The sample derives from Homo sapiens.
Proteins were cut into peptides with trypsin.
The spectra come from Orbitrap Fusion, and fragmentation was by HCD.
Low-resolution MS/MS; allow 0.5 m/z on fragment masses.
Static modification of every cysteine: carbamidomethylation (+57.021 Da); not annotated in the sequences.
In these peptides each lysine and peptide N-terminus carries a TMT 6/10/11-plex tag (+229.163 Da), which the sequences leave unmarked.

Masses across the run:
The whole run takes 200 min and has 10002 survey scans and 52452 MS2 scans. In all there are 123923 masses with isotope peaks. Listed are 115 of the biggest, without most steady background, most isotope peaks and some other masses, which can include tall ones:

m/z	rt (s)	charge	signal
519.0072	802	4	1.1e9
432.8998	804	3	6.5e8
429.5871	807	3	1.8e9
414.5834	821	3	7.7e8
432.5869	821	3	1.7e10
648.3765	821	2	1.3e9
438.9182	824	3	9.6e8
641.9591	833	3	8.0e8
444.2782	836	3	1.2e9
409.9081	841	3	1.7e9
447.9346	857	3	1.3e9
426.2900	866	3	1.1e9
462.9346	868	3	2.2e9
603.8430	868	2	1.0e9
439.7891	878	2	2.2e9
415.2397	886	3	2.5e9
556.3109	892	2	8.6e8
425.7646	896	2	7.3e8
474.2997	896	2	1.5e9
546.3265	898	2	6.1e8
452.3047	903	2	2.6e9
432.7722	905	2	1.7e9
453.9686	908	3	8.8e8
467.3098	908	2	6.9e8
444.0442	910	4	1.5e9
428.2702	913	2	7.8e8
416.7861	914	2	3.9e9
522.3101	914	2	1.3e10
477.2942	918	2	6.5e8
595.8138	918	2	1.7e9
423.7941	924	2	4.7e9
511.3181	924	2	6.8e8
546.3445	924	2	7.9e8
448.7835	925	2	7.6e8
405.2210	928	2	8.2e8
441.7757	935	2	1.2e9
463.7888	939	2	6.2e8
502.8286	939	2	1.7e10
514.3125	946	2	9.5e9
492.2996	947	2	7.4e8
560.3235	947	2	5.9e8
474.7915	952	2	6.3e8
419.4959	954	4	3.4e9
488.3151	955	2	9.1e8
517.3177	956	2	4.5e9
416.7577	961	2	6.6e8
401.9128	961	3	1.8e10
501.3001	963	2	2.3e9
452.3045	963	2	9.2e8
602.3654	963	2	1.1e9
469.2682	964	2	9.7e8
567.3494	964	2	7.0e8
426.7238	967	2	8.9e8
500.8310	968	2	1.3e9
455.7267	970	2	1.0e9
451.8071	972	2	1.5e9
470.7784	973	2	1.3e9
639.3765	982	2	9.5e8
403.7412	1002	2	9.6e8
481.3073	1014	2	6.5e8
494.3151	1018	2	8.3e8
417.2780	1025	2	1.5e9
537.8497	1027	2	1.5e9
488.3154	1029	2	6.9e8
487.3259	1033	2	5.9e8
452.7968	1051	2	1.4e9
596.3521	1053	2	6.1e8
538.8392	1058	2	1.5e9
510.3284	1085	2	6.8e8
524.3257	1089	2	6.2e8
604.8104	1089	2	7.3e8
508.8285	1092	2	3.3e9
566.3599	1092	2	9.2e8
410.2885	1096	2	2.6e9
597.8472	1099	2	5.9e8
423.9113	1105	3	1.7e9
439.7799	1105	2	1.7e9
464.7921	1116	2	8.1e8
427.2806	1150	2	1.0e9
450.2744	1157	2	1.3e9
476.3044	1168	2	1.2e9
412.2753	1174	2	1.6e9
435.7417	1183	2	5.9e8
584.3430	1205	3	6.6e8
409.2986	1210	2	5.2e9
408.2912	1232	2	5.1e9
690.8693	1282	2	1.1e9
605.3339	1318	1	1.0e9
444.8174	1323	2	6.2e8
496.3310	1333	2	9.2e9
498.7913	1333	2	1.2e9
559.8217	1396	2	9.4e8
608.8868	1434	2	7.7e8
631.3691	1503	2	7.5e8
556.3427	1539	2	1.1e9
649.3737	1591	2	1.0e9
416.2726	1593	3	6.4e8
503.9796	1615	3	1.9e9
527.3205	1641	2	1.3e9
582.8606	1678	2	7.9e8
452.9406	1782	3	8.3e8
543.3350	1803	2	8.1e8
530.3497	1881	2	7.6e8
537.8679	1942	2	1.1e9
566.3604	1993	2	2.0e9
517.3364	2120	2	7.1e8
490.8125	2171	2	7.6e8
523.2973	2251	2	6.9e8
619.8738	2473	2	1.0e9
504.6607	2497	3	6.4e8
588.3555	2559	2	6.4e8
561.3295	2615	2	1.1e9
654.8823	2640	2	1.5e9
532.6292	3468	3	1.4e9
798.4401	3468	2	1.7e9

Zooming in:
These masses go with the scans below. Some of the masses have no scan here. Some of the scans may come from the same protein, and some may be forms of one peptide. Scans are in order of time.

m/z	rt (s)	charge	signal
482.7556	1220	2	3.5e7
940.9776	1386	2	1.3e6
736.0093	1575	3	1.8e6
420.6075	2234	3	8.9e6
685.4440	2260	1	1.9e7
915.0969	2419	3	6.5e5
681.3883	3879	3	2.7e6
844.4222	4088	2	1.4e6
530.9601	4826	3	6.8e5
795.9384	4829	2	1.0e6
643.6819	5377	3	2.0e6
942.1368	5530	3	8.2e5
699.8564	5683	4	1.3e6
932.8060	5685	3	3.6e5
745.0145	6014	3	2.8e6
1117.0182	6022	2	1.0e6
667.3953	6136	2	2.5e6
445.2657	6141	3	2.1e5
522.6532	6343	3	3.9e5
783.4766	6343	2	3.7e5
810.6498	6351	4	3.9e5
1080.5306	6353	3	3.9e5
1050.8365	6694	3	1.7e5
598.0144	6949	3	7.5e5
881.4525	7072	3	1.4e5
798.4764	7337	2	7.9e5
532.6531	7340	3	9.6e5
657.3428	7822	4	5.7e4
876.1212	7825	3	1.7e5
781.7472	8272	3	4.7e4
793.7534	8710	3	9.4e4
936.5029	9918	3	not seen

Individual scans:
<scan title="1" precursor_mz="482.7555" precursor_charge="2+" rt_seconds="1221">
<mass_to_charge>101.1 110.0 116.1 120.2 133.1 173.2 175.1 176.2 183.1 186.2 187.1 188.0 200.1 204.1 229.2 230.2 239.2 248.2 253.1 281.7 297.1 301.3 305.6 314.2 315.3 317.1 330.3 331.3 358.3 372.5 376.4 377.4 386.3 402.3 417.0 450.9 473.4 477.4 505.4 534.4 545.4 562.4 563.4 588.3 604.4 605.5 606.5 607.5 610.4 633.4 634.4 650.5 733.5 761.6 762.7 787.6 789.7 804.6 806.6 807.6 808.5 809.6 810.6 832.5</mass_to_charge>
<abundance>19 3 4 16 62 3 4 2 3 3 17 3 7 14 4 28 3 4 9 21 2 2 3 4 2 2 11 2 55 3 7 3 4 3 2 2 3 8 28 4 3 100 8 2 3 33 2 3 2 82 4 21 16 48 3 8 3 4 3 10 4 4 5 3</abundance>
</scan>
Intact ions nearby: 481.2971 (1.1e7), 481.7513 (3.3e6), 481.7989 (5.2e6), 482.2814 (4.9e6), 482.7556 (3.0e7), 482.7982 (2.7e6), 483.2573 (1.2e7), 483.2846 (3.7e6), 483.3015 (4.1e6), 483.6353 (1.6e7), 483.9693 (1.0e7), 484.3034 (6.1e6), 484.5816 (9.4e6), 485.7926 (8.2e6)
ID: QFGAQAN
Estimated probability: 99%
Protein: Alpha-actinin-1 (ACTN1, P12814)
Annotation: b3 562.4, b4 633.4, y1 133.1, b1 358.3, b5 761.6, b2 505.4, y2-NH3 187.1, imm. F 120.2, a5 733.5, y2 204.1, a1 330.3, b3 iso1 563.4, a2 477.4, b4 iso1 634.4, a3 534.4, y1-NH3 116.1, y4-NH3 386.3, a6 804.6, y3-H2O 314.2, b6 832.5, b3-NH3 545.4, b5 iso1 762.7, y2-H2O 186.2

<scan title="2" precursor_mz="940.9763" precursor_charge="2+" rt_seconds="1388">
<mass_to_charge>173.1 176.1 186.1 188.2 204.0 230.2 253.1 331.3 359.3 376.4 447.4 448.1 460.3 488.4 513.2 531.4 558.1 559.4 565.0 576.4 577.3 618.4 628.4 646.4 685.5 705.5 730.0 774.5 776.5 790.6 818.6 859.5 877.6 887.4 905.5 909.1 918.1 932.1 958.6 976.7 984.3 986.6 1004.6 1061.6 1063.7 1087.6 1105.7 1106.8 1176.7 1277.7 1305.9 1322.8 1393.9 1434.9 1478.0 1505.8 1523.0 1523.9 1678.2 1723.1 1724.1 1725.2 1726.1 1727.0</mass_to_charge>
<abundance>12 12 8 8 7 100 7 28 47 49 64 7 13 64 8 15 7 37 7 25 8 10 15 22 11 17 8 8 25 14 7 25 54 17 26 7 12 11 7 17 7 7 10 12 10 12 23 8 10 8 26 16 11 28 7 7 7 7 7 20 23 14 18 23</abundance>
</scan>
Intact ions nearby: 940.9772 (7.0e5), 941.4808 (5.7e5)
ID: EEASGS(fo)SVTAEEAK
Estimated probability: 65%
Alternative assignments: EEASGSS(fo)VTAEEAK, probability 20%
Protein: X-ray repair cross-complementing protein 5 (XRCC5, P13010)
Annotation, assuming the first: y2 447.4, b2 488.4, y6 877.6, y1 376.4, b1 359.3, b3 559.4, a1 331.3, b7 905.5, y6-H2O 859.5, y5 776.5, y3 576.4, b9 1105.7, b4 646.4, b7-H2O 887.4, y4 705.5, y7 976.7, y11 1322.8, a3 531.4, b4-H2O 628.4, a2 460.3, b9-H2O 1087.6, y12 1393.9, b5-H2O 685.5, prec-H2O²⁺ 932.1, y8 1063.7, b8 1004.6, a4 or y10²⁺ 618.4, b10 1176.7, y3 iso1 577.3, a11 1277.7, b9 iso1 1106.8, y7-H2O 958.6, y13 1523.0, b6 818.6, y13 iso1 1523.9, b8-H2O 986.6, b13 1505.8

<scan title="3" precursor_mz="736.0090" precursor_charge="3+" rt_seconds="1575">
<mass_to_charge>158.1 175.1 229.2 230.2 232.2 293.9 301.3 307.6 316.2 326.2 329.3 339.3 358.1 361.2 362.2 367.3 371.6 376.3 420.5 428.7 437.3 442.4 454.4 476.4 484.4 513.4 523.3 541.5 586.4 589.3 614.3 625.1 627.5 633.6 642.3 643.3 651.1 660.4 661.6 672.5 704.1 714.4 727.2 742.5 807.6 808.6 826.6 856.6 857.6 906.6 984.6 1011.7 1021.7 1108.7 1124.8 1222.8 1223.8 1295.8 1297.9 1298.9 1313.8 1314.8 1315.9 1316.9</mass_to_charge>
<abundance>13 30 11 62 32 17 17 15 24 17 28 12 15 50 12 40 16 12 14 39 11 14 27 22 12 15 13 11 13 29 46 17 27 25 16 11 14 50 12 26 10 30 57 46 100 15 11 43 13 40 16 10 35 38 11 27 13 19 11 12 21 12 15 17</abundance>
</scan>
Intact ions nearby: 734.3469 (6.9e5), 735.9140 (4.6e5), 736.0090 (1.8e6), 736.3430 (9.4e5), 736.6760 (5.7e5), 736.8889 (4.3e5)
ID: HSCQNQNSDVFALDEGR
Estimated probability: 99%
Protein: Zinc finger and BTB domain-containing protein 2 (ZBTB2, Q8N680)
Annotation: y7 807.6, y3 361.2, y6 660.4, b4 742.5, b3 614.3, b5 856.6, y8 906.6, b1 367.3, b5²⁺ 428.7, y10 1108.7, y9 1021.7, y2 232.2, y1 175.1, a4 714.4, y5 589.3, b2 454.4, y11 1222.8, y4 476.4, b6 984.6, y7 iso1 808.6, b9²⁺ 651.1, y1-NH3 158.1, y11 iso1 1223.8, a3 586.4, b5 iso1 857.6, y6 iso1 661.6, y3 iso1 362.2, a1 339.3

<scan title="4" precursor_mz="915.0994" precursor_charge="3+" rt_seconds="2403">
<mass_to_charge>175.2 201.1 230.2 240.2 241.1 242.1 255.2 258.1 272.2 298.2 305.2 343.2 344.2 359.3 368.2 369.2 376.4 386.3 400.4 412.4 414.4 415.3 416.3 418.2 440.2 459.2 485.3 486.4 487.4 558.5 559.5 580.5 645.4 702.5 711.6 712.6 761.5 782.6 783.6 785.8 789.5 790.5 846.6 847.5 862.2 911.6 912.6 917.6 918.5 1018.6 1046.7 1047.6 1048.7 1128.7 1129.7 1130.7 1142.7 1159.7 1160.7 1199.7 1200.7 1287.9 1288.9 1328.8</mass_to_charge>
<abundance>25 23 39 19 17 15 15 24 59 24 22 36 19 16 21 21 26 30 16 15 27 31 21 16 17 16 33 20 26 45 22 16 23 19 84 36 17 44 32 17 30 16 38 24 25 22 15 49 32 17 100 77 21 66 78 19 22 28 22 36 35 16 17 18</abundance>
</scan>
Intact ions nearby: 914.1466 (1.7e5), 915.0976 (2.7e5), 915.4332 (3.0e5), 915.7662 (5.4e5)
ID: GEAASGSGAELQEQAGCEAPEAAAPR
Estimated probability: 99%
Protein: Protein FAM8A1 (FAM8A1, Q9UBU6)
Annotation: b10 1046.7, y7 711.6, b10 iso1 1047.6, y11 1128.7, y2 272.2, b9 917.6, b4 558.5, y8 782.6, b8 846.6, y7 iso1 712.6, y12 1199.7, y3 343.2, y5 485.3, b9 iso1 918.5, b7 789.5, b11 1159.7, y4 414.4, b3 487.4, y1 175.2, b8 iso1 847.5, b5 645.4, y9 911.6, b4 iso1 559.5, b11 iso1 1160.7, b6 702.5, a7 761.5, a10 1018.6, b7 iso1 790.5, b12 1287.9, y9 iso1 912.6

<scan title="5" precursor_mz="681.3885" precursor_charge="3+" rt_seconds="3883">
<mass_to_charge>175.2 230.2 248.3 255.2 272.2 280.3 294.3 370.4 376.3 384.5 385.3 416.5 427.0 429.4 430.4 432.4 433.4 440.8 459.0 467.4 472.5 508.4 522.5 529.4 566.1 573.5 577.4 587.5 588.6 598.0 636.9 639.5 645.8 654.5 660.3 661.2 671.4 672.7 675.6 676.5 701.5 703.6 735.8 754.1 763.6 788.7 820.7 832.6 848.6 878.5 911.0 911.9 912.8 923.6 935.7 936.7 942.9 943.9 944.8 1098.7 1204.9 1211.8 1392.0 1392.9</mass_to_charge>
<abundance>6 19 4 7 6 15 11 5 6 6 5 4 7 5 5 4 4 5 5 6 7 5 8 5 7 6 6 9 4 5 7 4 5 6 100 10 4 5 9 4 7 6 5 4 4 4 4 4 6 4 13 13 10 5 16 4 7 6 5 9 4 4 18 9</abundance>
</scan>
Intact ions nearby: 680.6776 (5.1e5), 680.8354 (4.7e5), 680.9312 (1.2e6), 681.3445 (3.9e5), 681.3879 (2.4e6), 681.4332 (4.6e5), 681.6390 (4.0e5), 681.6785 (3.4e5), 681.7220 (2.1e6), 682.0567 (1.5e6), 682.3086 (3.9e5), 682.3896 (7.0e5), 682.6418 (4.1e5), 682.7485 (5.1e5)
ID: KPM(ox)LYSFQTSLPR
Estimated probability: 99%
Protein: Carnitine O-palmitoyltransferase 1, liver isoform (CPT1A, P50416)
Annotation: y8 935.7, b1²⁺ 294.3, prec-H2O³⁺ 675.6, b1 587.5, y9 1098.7, y6 701.5, y4 472.5, y5 573.5, y2 272.2, y7 848.6, y1 175.2, b8²⁺ 735.8, y10 1211.8, y8 iso1 936.7, b1 iso1 588.6

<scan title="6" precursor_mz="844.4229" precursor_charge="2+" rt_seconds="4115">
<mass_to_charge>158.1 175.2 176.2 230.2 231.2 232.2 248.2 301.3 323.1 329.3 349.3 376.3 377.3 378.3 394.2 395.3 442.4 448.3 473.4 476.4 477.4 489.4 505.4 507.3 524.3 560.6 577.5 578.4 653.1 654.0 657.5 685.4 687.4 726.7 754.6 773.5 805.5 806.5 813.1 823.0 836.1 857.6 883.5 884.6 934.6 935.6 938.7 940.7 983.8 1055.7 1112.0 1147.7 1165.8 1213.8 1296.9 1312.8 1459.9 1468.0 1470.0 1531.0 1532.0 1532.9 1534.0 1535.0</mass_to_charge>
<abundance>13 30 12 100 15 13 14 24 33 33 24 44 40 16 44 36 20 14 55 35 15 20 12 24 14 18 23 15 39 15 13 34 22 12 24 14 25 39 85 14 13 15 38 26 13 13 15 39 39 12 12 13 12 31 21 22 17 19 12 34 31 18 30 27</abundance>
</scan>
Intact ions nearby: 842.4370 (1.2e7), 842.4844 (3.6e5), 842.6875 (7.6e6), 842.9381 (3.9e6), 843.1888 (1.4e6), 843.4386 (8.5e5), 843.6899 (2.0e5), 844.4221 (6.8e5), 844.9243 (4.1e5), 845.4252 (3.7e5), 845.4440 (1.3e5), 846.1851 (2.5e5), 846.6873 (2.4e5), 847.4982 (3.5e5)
ID: FVTLDETEEGYR
Estimated probability: 99%
Protein: Carnitine O-palmitoyltransferase 1, liver isoform (CPT1A, P50416)
Annotation: y7 883.5, y3 395.3, b2 476.4, y1 175.2, y7 iso1 884.6, b5 805.5, a1 349.3, y4-NH3 507.3, b3 577.5, y7²⁺ 442.4, b2 iso1 477.4, a2 448.3, y4 524.3, b6 934.6, y1-NH3 158.1

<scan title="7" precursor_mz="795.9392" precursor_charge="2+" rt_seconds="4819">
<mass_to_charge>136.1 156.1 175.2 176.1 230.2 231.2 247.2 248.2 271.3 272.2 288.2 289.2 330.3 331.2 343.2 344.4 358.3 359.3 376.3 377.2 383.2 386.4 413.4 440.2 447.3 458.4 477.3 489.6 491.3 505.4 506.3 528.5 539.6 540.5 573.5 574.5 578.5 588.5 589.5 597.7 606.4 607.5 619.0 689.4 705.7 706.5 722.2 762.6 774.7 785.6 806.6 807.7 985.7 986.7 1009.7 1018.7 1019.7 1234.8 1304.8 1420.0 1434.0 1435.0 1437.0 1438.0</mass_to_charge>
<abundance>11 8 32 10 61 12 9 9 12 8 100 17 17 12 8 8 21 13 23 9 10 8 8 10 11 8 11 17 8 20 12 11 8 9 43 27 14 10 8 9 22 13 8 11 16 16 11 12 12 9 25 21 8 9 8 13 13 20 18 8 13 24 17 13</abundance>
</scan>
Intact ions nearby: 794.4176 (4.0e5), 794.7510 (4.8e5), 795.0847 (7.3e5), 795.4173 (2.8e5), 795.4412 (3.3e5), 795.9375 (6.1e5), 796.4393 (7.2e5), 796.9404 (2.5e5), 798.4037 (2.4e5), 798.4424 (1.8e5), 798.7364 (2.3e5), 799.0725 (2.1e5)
ID: QFTVTPDGIDLR
Estimated probability: 99%
Protein: Carnitine O-palmitoyltransferase 1, liver isoform (CPT1A, P50416)
Annotation: y2 288.2, y5 573.5, y1 175.2, b5 806.6, b3 606.4, b1 358.3, b2 505.4, a1 330.3, a3 578.5, b7 1018.7, y2-NH3 271.3, a2 477.3, b3-H2O 588.5, y7 785.6, y3-NH3 386.4, y9 985.7

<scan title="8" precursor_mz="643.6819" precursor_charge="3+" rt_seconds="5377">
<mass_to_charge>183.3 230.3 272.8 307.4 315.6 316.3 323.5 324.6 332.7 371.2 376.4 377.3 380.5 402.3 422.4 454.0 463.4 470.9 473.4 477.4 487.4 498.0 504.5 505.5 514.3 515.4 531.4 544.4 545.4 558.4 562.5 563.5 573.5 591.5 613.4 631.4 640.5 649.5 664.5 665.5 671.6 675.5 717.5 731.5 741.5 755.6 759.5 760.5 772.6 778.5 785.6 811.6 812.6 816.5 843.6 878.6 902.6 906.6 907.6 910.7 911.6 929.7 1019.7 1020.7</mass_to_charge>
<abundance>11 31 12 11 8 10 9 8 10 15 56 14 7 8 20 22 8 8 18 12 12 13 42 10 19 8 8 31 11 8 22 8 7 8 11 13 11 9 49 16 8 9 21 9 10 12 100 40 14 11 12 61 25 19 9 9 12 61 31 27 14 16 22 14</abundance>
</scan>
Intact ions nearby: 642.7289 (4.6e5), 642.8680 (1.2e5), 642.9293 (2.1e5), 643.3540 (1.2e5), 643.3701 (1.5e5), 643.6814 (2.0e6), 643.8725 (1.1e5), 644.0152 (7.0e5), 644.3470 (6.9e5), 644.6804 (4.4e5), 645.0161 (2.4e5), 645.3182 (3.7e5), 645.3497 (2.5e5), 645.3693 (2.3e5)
ID: GDAASQFLVFCQK
Estimated probability: 99%
Protein: Histone-lysine N-methyltransferase NSD2 (NSD2, O96028)
Annotation: b6 759.5, b7 906.6, y4 811.6, y1 376.4, y3 664.5, y2 504.5, b6 iso1 760.5, b7 iso1 907.6, b4 544.4, y5 910.7, y4 iso1 812.6, b8 1019.7, b7²⁺ 454.0, b3 473.4, y3 iso1 665.5, y1 iso1 377.3, b8 iso1 1020.7, y5 iso1 911.6, b5 631.4, y2-NH3 487.4, b5-H2O 613.4, b4 iso1 545.4, b6-H2O 741.5, y2 iso1 505.5, b2 402.3, b6²⁺ 380.5

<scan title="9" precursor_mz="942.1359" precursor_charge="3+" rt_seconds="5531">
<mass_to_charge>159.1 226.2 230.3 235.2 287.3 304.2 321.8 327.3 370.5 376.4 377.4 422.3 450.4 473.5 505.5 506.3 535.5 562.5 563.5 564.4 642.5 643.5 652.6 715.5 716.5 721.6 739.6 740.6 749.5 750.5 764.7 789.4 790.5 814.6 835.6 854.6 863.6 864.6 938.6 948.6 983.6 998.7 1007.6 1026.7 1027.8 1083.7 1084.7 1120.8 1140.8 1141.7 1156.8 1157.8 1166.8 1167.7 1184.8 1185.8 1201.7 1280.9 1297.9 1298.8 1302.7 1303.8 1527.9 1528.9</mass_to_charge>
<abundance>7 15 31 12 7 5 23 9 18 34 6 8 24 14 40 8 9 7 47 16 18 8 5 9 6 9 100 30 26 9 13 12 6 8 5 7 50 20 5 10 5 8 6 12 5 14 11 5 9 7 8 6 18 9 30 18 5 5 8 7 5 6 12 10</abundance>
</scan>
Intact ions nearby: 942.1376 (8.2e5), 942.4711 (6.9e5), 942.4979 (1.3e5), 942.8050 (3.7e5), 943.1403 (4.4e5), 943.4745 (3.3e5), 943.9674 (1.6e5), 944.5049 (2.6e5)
ID: GYIWNYGTLPQTW(diox)EDPHEK
Estimated probability: 90%
Protein: Inorganic pyrophosphatase 2, mitochondrial (PPA2, Q9H2U2)
Annotation: y4 739.6, b5 863.6, b3 563.5, y2 505.5, y1 376.4, y4 iso1 740.6, b8 1184.8, b4 749.5, b2 450.4, y3²⁺ 321.8, b5 iso1 864.6, y4²⁺ 370.5, b8-H2O 1166.8, b8 iso1 1185.8, y3 642.5, b3 iso1 564.4, b7 1083.7, y10²⁺ 764.7, b6 1026.7, y10 1527.9, b7 iso1 1084.7, y10 iso1 1528.9, y4-H2O or a4 721.6, a3 535.5, b4 iso1 750.5, b9 1297.9, a6 998.7, y2 iso1 506.3, y3 iso1 643.5, b9 iso1 1298.8, b1 287.3, y5 854.6, imm. W 159.1, y1 iso1 377.4, y6 983.6, y7 1201.7, b6 iso1 1027.8, a5 835.6, y8 1302.7

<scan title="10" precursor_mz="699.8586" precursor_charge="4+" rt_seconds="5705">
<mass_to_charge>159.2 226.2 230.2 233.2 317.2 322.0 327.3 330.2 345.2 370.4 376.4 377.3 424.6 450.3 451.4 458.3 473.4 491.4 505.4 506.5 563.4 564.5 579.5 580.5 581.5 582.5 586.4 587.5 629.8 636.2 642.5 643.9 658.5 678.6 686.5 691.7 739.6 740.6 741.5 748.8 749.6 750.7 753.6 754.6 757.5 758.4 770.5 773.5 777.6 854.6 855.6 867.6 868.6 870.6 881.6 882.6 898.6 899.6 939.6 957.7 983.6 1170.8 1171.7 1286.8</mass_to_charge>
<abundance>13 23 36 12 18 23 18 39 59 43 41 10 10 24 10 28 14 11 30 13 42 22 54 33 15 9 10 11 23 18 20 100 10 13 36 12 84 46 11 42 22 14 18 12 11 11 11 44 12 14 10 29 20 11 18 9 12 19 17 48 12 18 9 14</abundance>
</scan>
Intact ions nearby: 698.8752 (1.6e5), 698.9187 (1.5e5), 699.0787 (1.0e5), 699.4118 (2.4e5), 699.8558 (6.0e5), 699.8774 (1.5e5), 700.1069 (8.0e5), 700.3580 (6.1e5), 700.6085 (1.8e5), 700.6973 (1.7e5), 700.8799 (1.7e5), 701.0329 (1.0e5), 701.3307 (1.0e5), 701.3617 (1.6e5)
Against scan 9, this peptide measures about 27.98 Da lighter. Recurring here: that scan's y1, y2, y3, y3²⁺, y4, y4²⁺, y5 and y6.
ID: GYIW(kyn)NYGTLPQTWEDPHEK
Estimated probability: 90%
Protein: Inorganic pyrophosphatase 2, mitochondrial (PPA2, Q9H2U2)
Annotation: y4 739.6, y4 iso1 740.6, y4²⁺ 370.4, b3 563.4, y10²⁺ 748.8, y1 376.4, y2 505.4, b5 867.6, b2 450.3, y3²⁺ 322.0, b5 iso1 868.6, y3 642.5, b8-H2O 1170.8, b4 753.6, y5 854.6, y2 iso1 506.5, imm. W 159.2, y6 983.6, b13-H2O²⁺ 898.6, y1 iso1 377.3, b8-H2O iso1 1171.7

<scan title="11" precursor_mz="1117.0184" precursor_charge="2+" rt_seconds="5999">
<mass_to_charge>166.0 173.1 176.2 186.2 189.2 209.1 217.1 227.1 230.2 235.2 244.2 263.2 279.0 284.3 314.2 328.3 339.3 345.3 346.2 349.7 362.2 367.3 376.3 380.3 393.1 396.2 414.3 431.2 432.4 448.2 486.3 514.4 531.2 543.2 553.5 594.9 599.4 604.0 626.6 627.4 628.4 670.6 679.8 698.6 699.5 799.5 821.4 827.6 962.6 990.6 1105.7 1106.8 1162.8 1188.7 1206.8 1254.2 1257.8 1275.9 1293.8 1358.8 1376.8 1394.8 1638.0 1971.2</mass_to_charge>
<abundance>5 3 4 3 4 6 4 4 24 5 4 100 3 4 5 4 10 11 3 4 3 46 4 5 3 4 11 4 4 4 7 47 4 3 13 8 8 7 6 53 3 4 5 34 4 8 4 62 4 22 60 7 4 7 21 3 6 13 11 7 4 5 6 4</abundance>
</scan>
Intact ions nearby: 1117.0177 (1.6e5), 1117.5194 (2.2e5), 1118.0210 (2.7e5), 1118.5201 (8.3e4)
ID: HFIAEYDTSTQDFGEPF
Estimated probability: 99%
Protein: Isoform 2 of Periphilin-1 (PPHLN1, Q8NEY8-2)
Annotation: y2 263.2, b5 827.6, b7 1105.7, b3 627.4, b2 514.4, b1 367.3, b4 698.6, b6 990.6, b8 1206.8, b9-H2O 1275.9, b9 1293.8, a1 339.3, a5 799.5, a3 599.4, b8-H2O 1188.7, b7 iso1 1106.8, a2 486.3, b8²⁺ 604.0, b12 1638.0, b10 1394.8, y7-H2O 821.4, a6 962.6, b4 iso1 699.5, b10-H2O 1376.8, a4 670.6, b3 iso1 628.4

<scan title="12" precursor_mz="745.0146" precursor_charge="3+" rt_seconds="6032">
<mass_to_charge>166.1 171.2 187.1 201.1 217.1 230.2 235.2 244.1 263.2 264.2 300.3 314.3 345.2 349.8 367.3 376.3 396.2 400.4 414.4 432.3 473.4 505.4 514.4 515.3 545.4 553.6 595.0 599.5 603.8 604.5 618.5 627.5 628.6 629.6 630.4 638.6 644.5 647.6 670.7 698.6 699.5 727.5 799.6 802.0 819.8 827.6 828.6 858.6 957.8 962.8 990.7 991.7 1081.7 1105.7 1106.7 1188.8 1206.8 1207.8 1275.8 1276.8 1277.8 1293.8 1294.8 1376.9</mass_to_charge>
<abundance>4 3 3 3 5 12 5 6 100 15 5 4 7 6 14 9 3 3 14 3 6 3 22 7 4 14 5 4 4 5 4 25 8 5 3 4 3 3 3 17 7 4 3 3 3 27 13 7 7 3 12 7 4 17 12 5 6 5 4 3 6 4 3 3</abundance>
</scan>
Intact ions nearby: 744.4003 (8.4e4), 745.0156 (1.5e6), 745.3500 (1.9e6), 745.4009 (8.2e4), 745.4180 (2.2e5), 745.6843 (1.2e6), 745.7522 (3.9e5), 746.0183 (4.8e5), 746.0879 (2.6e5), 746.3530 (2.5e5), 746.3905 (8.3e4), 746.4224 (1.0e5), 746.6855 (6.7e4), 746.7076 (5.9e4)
Same neutral mass as scan 11, at another charge. Recurring here: that scan's b3, b4, b5, b6, b7, b8, b9 and y2.
ID: HFIAEYDTSTQDFGEPF
Estimated probability: 99%
Protein: Isoform 2 of Periphilin-1 (PPHLN1, Q8NEY8-2)
Annotation: y2 263.2, b5 827.6, b3 627.5, b2 514.4, b7 1105.7, b4 698.6, b5²⁺ 414.4, b1 367.3, b7²⁺ 553.6, b5 iso1 828.6, b7 iso1 1106.7, b6 990.7, b3 iso1 628.6, b6 iso1 991.7, b2 iso1 515.3, b4 iso1 699.5, b8 1206.8, b8 iso1 1207.8, b8-H2O 1188.8, y1 166.1, b9 1293.8, a3 599.5, b3²⁺ 314.3, b9-H2O 1275.8, a5 799.6, b12²⁺ 819.8, b9-H2O iso1 1276.8, b9²⁺ 647.6, b9 iso1 1294.8

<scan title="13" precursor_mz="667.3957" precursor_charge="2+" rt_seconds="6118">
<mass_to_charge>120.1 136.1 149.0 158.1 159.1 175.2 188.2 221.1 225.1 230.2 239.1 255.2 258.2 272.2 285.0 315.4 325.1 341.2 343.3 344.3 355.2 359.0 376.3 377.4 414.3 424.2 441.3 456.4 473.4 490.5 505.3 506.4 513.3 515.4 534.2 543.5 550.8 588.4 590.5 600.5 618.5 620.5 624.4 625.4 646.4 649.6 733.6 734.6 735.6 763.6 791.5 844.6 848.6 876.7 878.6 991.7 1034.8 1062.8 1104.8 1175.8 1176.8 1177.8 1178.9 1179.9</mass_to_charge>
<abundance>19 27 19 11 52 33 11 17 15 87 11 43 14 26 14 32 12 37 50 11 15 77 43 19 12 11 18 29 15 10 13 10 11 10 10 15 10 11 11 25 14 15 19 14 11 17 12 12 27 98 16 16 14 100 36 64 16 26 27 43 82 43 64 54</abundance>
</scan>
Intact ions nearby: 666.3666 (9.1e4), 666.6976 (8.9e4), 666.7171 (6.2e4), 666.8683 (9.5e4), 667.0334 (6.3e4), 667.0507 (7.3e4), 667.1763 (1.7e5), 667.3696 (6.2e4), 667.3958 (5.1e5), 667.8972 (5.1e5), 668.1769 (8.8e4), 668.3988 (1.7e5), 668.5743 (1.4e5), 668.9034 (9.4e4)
ID: LLSGYLWPR
Estimated probability: 99%
Protein: ATP-binding cassette sub-family B member 6 (ABCB6, Q9NP58)
Annotation: b6 876.7, b5 763.6, y8 991.7, imm. W 159.1, b1 343.3, y7 878.6, y1 175.2, a1 315.4, b2 456.4, imm. Y 136.1, y2 272.2, b7 1062.8, b4 600.5, y3-NH3 441.3, y6 791.5, b3 543.5, y1-NH3 158.1, a3 515.4

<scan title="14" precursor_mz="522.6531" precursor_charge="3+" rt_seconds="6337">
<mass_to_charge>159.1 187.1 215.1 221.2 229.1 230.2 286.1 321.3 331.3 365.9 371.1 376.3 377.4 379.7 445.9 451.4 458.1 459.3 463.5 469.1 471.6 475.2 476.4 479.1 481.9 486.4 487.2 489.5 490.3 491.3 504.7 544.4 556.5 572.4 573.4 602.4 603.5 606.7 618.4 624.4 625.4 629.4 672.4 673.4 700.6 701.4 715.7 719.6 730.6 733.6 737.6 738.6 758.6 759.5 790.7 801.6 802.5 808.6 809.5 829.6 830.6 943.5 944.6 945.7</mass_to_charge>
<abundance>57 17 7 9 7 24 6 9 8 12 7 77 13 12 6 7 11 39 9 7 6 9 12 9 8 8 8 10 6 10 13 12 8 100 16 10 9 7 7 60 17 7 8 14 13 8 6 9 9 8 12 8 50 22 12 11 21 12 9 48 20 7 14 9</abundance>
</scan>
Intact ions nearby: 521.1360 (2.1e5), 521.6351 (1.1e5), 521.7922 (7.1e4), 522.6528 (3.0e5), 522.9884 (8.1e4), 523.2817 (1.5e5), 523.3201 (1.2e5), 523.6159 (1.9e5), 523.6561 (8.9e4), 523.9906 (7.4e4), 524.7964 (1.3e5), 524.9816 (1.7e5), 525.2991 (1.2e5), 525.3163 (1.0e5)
ID: TQLWALTFK
Estimated probability: 99%
Protein: Mediator of RNA polymerase II transcription subunit 23 (MED23, Q9ULK4)
Annotation: b3 572.4, y1 376.3, y3 624.4, imm. W 159.1, b4 758.6, b5 829.6, b2 459.3, b4 iso1 759.5, b5 iso1 830.6, y3 iso1 625.4, b3 iso1 573.4, y1 iso1 377.4, y4 737.6, y5 808.6, b4²⁺ 379.7, a3 544.4, b1 331.3, y8²⁺ 618.4

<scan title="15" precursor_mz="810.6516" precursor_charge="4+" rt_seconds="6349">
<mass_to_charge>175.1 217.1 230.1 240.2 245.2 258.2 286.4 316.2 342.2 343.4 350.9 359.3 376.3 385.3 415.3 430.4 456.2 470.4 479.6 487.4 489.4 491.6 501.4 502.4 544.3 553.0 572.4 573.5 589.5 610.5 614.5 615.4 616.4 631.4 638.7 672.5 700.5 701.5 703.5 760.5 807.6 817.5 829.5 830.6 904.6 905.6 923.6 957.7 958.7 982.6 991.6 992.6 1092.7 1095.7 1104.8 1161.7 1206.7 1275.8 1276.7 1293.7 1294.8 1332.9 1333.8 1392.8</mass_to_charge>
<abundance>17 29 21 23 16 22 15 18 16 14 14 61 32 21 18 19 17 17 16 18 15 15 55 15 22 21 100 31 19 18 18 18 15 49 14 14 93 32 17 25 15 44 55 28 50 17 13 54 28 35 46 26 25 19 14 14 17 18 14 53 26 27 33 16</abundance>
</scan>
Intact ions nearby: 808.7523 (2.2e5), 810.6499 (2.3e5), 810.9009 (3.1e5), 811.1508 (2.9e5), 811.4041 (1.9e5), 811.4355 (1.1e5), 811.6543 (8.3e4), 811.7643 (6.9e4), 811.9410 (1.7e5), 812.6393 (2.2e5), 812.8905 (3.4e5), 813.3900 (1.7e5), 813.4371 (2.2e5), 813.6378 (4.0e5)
ID: LSAAQEQFGGNPFASLVSNTSSGEGSQPSR
Estimated probability: 99%
Protein: Ubiquilin-1 (UBQLN1, Q9UMX0)
Annotation: b4 572.4, b5 700.5, y3 359.3, b3 501.4, b6 829.5, b7 957.7, y13 1293.7, y9 904.6, y6 631.4, y10 991.6, y8 817.5, b25²⁺ 1333.8, b5 iso1 701.5, b4 iso1 573.5, b6 iso1 830.6, b7 iso1 958.7, b11 1332.9, y13 iso1 1294.8, y10 iso1 992.6, y11 1092.7, y7 760.5, b8²⁺ 553.0, b2 430.4, y4 487.4, y9 iso1 905.6, y12 1206.7, y1 175.1, y14 1392.8, b3 iso1 502.4, b9 1161.7, a5 672.5, b8 1104.8

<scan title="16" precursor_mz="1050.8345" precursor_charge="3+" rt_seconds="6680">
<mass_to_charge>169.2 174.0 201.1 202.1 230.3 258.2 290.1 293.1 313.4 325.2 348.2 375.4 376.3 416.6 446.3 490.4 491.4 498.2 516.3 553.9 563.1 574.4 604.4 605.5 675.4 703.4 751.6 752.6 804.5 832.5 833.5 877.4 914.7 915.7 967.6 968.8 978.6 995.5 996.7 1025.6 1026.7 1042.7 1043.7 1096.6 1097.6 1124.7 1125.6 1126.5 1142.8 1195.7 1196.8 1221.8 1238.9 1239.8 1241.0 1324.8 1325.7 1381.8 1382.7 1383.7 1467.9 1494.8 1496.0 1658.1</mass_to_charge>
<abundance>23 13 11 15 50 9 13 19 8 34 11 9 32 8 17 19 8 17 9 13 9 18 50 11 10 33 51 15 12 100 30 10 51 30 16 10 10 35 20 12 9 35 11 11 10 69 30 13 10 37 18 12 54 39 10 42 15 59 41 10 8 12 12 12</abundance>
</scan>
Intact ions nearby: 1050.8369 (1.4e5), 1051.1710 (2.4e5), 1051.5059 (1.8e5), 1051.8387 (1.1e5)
ID: SEQEEYEAEGIAW(diox)EPVQYFNNK
Estimated probability: 85%
Protein: Unconventional myosin-Ic (MYO1C, O00159)
Annotation: b5 832.5, b7 1124.7, b10 1381.8, y8 1238.9, y5 914.7, y4 751.6, y3 604.4, b9 1324.8, b10 iso1 1382.7, y8 iso1 1239.8, b8 1195.7, b6 995.5, y6 1042.7, b4 703.4, y1 376.3, b5 iso1 833.5, y5 iso1 915.7, b7 iso1 1125.6, b6 iso1 996.7, y2 490.4, b8 iso1 1196.8, b3 574.4, b2 446.3, a6 967.6, y4 iso1 752.6, b9 iso1 1325.7, y8-NH3 1221.8, b11 1494.8, a5 804.5, y6-NH3 1025.6, b11 iso1 1496.0, a7 1096.6, y6 iso1 1043.7, y3 iso1 605.5, y14²⁺ or b6-NH3 978.6, y6-NH3 iso1 1026.7, y2 iso1 491.4

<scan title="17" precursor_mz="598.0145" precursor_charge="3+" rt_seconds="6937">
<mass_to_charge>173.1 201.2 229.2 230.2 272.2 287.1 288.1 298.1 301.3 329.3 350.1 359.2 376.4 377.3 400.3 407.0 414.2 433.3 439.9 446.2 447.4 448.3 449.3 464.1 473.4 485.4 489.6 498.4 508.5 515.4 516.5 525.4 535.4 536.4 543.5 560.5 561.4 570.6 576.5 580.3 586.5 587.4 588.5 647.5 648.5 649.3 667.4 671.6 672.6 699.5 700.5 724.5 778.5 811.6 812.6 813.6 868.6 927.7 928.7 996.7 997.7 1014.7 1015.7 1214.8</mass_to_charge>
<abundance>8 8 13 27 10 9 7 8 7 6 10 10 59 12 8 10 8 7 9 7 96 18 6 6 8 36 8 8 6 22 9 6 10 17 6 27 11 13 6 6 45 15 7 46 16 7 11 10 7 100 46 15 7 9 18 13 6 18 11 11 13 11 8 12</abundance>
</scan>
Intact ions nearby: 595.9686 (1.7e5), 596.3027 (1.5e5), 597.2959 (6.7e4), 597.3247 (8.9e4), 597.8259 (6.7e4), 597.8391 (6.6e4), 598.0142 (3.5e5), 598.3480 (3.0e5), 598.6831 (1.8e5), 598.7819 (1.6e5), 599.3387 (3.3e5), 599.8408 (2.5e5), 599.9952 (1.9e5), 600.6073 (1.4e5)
ID: AVDALIDSMSLAK
Estimated probability: 99%
Protein: X-ray repair cross-complementing protein 5 (XRCC5, P13010)
Annotation: b5 699.5, y2 447.4, y1 376.4, b5 iso1 700.5, y4 647.5, b4 586.5, y3 560.5, b3 515.4, y2 iso1 448.3, b7 927.7, b6 812.6, y4 iso1 648.5, b4 iso1 587.4, y1 iso1 377.3, b7 iso1 928.7, b8 1014.7, y3 iso1 561.4, b6²⁺ 407.0, b3 iso1 516.5, b8 iso1 1015.7, b2 400.3, y5 778.5, y6²⁺ 433.3, b1 301.3, y3-NH3 543.5

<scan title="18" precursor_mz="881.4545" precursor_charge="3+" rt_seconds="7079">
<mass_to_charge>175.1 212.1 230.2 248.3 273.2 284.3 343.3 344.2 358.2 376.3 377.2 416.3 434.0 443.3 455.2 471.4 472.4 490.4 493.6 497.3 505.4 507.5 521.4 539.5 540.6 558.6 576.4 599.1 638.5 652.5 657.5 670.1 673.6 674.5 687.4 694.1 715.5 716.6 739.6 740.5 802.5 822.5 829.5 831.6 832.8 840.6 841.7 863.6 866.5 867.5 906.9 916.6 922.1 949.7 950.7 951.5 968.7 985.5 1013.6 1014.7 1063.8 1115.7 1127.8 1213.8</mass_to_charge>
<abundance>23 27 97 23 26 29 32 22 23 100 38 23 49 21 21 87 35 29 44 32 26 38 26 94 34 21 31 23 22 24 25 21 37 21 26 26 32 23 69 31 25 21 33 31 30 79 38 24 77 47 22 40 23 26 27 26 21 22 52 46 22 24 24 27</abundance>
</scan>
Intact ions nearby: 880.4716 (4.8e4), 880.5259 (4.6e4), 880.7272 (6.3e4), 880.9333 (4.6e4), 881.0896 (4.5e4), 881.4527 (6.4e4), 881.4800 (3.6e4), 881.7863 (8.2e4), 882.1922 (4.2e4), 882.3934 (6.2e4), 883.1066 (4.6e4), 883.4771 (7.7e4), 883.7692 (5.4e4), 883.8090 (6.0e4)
ID: LM(ox)FNDFLSASSDTQTSLYK
Estimated probability: 99%
Protein: Hydroxymethylglutaryl-CoA synthase, mitochondrial (HMGCS2, P54868)
Annotation: y1 376.3, y2 539.5, y5 840.6, b5 866.5, y4 739.6, b6 1013.6, b5 iso1 867.5, y5 iso1 841.7, y2 iso1 540.6, b1 343.3, y11²⁺ 715.5, y4 iso1 740.5, b2 490.4, y6-H2O 950.7, b8 1213.8, y2-H2O 521.4, y3 652.5, y5-H2O 822.5, y6 968.7

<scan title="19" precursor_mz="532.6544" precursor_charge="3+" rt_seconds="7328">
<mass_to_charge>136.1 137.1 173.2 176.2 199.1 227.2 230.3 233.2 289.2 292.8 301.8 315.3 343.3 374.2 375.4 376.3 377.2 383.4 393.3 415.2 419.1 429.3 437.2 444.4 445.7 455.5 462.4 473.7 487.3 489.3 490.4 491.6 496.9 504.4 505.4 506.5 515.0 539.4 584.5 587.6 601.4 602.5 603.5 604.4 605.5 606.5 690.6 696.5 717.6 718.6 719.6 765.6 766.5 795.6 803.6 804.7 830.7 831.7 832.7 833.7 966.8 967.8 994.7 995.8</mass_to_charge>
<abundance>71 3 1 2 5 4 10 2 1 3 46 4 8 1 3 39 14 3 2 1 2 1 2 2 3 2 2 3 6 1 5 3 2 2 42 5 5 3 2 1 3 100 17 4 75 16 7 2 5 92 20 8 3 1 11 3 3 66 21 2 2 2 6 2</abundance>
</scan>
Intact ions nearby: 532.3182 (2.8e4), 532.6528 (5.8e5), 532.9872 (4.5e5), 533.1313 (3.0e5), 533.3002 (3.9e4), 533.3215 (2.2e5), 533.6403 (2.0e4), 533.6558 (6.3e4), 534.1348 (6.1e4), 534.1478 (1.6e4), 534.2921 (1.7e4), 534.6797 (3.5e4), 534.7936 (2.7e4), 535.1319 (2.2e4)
ID: LFDLLYPEK
Estimated probability: 99%
Protein: Mediator of RNA polymerase II transcription subunit 23 (MED23, Q9ULK4)
Annotation: y3 602.5, b4 718.6, b3 605.5, imm. Y 136.1, b5 831.7, y3²⁺ 301.8, y2 505.4, y1 376.3, b5 iso1 832.7, b4 iso1 719.6, y3 iso1 603.5, b3 iso1 606.5, y1 iso1 377.2, a5 803.6, y4 765.6, b1 343.3, b6 994.7, y2 iso1 506.5, b2 490.4, a1 315.3, y4²⁺ 383.4, y4 iso1 766.5, b6 iso1 995.8

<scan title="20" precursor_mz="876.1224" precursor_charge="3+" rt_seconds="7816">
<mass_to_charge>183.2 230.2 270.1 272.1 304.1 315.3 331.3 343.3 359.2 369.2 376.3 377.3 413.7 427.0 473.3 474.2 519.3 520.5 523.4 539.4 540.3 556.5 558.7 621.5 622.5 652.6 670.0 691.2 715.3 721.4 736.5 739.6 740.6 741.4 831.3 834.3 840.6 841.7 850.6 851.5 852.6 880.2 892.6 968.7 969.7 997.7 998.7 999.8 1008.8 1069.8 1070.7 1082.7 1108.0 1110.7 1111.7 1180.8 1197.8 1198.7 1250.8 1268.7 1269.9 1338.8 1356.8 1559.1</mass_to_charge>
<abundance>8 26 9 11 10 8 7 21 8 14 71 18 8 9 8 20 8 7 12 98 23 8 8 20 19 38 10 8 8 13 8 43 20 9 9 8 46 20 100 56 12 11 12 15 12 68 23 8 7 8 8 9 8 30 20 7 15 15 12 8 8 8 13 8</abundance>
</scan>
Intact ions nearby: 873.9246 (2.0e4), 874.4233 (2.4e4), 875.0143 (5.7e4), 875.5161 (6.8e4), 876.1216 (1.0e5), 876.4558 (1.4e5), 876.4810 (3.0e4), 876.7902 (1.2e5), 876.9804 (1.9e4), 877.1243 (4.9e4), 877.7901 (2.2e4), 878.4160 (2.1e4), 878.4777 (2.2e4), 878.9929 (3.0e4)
Compared with scan 18, the neutral mass is about 16.00 Da lighter. The peaks in common include scan 18's b1, y1, y2, y3, y4, y5 and y6. Moved by the same mass: that scan's b5 to 850.6, b6 to 997.7, b8 to 1197.8.
ID: LMFNDFLSASSDTQTSLYK
Estimated probability: 99%
Protein: Hydroxymethylglutaryl-CoA synthase, mitochondrial (HMGCS2, P54868)
Annotation: b5 850.6, y2 539.4, y1 376.3, b6 997.7, b5 iso1 851.5, y5 840.6, y4 739.6, y3 652.6, b7 1110.7, b6 iso1 998.7, y2 iso1 540.3, b1 343.3, b7 iso1 1111.7, y5 iso1 841.7, y4 iso1 740.6, b3 621.5, y1 iso1 377.3, b8 1197.8, y6 968.7, b9-H2O 1250.8, y14-H2O²⁺ 880.2, a7 1082.7, a1 315.3, y7 1069.8, b10-NH3 1338.8, b9 1268.7, b8-NH3 1180.8

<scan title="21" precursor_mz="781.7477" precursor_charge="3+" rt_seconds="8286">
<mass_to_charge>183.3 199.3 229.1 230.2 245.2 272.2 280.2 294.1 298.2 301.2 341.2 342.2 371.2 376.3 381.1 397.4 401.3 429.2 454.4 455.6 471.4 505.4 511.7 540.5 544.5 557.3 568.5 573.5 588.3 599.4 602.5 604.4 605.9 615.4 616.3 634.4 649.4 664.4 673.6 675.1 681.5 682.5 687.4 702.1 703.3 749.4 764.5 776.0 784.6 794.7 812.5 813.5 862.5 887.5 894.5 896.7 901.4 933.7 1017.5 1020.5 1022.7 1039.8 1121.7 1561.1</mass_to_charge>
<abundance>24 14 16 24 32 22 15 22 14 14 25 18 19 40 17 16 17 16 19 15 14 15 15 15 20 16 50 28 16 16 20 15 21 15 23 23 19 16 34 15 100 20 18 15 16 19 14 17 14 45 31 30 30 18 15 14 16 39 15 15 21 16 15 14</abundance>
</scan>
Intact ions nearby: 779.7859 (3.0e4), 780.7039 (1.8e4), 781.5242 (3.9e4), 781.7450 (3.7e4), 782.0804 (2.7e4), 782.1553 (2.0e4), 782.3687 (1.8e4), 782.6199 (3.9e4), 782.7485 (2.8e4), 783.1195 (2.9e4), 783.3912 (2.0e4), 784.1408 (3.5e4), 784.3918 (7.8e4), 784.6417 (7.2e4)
ID: APGIILLDEATSALDT(fo)SNER
Estimated probability: 55%
Alternative assignments: APGIILLDEATSALDTS(fo)NER, probability 35%
Protein: ATP-binding cassette sub-family B member 6 (ABCB6, Q9NP58)
Annotation, assuming the first: b5 681.5, b4 568.5, b6 794.7, y8 933.7, y7 862.5, y5 634.4, b8 1022.7, b5 iso1 682.5, y6 749.4, y10 1121.7, y4 505.4, a4 540.5, y9 1020.5, b1 301.2

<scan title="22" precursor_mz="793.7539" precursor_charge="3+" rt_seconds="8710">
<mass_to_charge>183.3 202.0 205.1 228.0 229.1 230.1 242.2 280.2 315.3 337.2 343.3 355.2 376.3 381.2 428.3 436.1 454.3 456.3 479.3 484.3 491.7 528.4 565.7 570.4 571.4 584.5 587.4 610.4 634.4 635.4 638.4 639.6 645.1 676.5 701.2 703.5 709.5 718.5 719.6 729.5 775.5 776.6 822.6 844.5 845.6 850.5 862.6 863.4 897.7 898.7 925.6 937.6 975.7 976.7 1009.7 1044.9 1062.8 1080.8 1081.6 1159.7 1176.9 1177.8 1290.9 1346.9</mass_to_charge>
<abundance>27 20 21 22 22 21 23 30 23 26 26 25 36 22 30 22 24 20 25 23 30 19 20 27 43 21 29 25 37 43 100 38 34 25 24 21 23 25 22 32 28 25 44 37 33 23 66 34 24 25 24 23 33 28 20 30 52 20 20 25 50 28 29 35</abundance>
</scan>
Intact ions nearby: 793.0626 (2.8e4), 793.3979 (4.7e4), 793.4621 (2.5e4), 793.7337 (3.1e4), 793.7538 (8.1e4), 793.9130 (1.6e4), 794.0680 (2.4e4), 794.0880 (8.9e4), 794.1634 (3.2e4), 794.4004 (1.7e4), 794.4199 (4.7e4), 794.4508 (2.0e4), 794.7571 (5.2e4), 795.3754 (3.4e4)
ID: LLDFGSLSNLQVTQPTVGM(ox)N
Estimated probability: 99%
Protein: Small ribosomal subunit protein eS17 (RPS17, P08708)
Annotation: b6 862.6, b8 1062.8, b9 1176.9, b3 571.4, b6-H2O 844.5, y6 634.4, y8 863.4, b7 975.7, y2 280.2, b5 775.5, b9 iso1 1177.8, b1 343.3, y3 337.2, b4 718.5, b9-NH3 1159.7, a1 315.3, b11²⁺ 709.5, y4 436.1, b2 456.3

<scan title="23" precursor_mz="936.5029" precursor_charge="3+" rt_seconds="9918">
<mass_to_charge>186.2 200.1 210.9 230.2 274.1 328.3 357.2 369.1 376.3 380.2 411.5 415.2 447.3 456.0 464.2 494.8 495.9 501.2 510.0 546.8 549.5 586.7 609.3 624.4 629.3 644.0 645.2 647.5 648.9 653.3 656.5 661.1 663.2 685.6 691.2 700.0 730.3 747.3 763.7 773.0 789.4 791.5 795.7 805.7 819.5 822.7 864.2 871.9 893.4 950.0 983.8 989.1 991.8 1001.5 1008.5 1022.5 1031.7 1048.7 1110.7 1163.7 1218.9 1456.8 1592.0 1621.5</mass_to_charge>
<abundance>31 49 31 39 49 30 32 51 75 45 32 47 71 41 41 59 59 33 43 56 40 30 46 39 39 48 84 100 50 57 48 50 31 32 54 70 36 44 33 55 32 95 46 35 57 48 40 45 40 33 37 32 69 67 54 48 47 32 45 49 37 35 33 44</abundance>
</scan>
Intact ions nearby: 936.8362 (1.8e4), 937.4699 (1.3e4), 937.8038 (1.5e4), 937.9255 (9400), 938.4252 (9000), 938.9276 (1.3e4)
ID: YAPTEAQLNAVDALIDS(fo)MSLAK
Estimated probability: 30%
Protein: X-ray repair cross-complementing protein 5 (XRCC5, P13010), if the peptide is right
Annotation: y4 647.5, b5 791.5, y1 376.3, y2 447.3, y7 1008.5, b2 464.2, y6 893.4

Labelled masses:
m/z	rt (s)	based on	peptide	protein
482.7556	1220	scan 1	QFGAQAN	ACTN1
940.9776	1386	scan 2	EEASGS(fo)SVTAEEAK (site uncertain)	XRCC5
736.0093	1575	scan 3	HSCQNQNSDVFALDEGR	ZBTB2
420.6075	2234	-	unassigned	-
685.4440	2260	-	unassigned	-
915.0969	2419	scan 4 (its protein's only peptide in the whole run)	GEAASGSGAELQEQAGCEAPEAAAPR	FAM8A1 (rests on one peptide)
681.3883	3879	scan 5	KPM(ox)LYSFQTSLPR	CPT1A
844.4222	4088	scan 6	FVTLDETEEGYR	CPT1A
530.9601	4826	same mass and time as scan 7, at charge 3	QFTVTPDGIDLR	CPT1A
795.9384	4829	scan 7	QFTVTPDGIDLR	CPT1A
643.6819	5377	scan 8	GDAASQFLVFCQK	NSD2
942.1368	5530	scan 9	GYIWNYGTLPQTW(diox)EDPHEK	PPA2
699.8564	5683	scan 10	GYIW(kyn)NYGTLPQTWEDPHEK	PPA2
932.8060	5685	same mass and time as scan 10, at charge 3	GYIW(kyn)NYGTLPQTWEDPHEK	PPA2
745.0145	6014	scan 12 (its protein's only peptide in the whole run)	HFIAEYDTSTQDFGEPF	PPHLN1 (rests on one peptide)
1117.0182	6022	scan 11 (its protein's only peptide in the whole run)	HFIAEYDTSTQDFGEPF	PPHLN1 (rests on one peptide)
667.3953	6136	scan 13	LLSGYLWPR	ABCB6
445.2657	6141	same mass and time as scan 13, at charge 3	LLSGYLWPR	ABCB6
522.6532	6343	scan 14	TQLWALTFK	MED23
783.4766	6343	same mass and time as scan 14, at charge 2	TQLWALTFK	MED23
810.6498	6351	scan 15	LSAAQEQFGGNPFASLVSNTSSGEGSQPSR	UBQLN1
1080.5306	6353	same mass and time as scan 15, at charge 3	LSAAQEQFGGNPFASLVSNTSSGEGSQPSR	UBQLN1
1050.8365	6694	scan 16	SEQEEYEAEGIAW(diox)EPVQYFNNK	MYO1C
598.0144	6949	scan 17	AVDALIDSMSLAK	XRCC5
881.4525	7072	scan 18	LM(ox)FNDFLSASSDTQTSLYK	HMGCS2
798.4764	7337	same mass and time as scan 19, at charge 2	LFDLLYPEK	MED23
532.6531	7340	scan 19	LFDLLYPEK	MED23
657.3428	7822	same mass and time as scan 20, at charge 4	LMFNDFLSASSDTQTSLYK	HMGCS2
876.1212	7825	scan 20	LMFNDFLSASSDTQTSLYK	HMGCS2
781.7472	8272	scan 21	APGIILLDEATSALDT(fo)SNER (site uncertain)	ABCB6
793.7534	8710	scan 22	LLDFGSLSNLQVTQPTVGM(ox)N	RPS17
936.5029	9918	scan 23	YAPTEAQLNAVDALIDS(fo)MSLAK (only a guess)	XRCC5, if the peptide is right

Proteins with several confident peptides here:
- Scans 2 and 17: 2 peptides of X-ray repair cross-complementing protein 5 (XRCC5, P13010). These scans cover residues 453-465 and 689-702 of its 732 residues. Scan 23 may belong here too.
- Scans 5, 6 and 7: 3 peptides of Carnitine O-palmitoyltransferase 1, liver isoform (CPT1A, P50416). These scans cover residues 11-22, 161-173 and 417-428 of its 773 residues.
- Scans 13 and 21: 2 peptides of ATP-binding cassette sub-family B member 6 (ABCB6, Q9NP58). These scans cover residues 248-256 and 744-763 of its 842 residues.
- Scans 14 and 19: 2 peptides of Mediator of RNA polymerase II transcription subunit 23 (MED23, Q9ULK4). These scans cover residues 112-120 and 398-406 of its 1368 residues.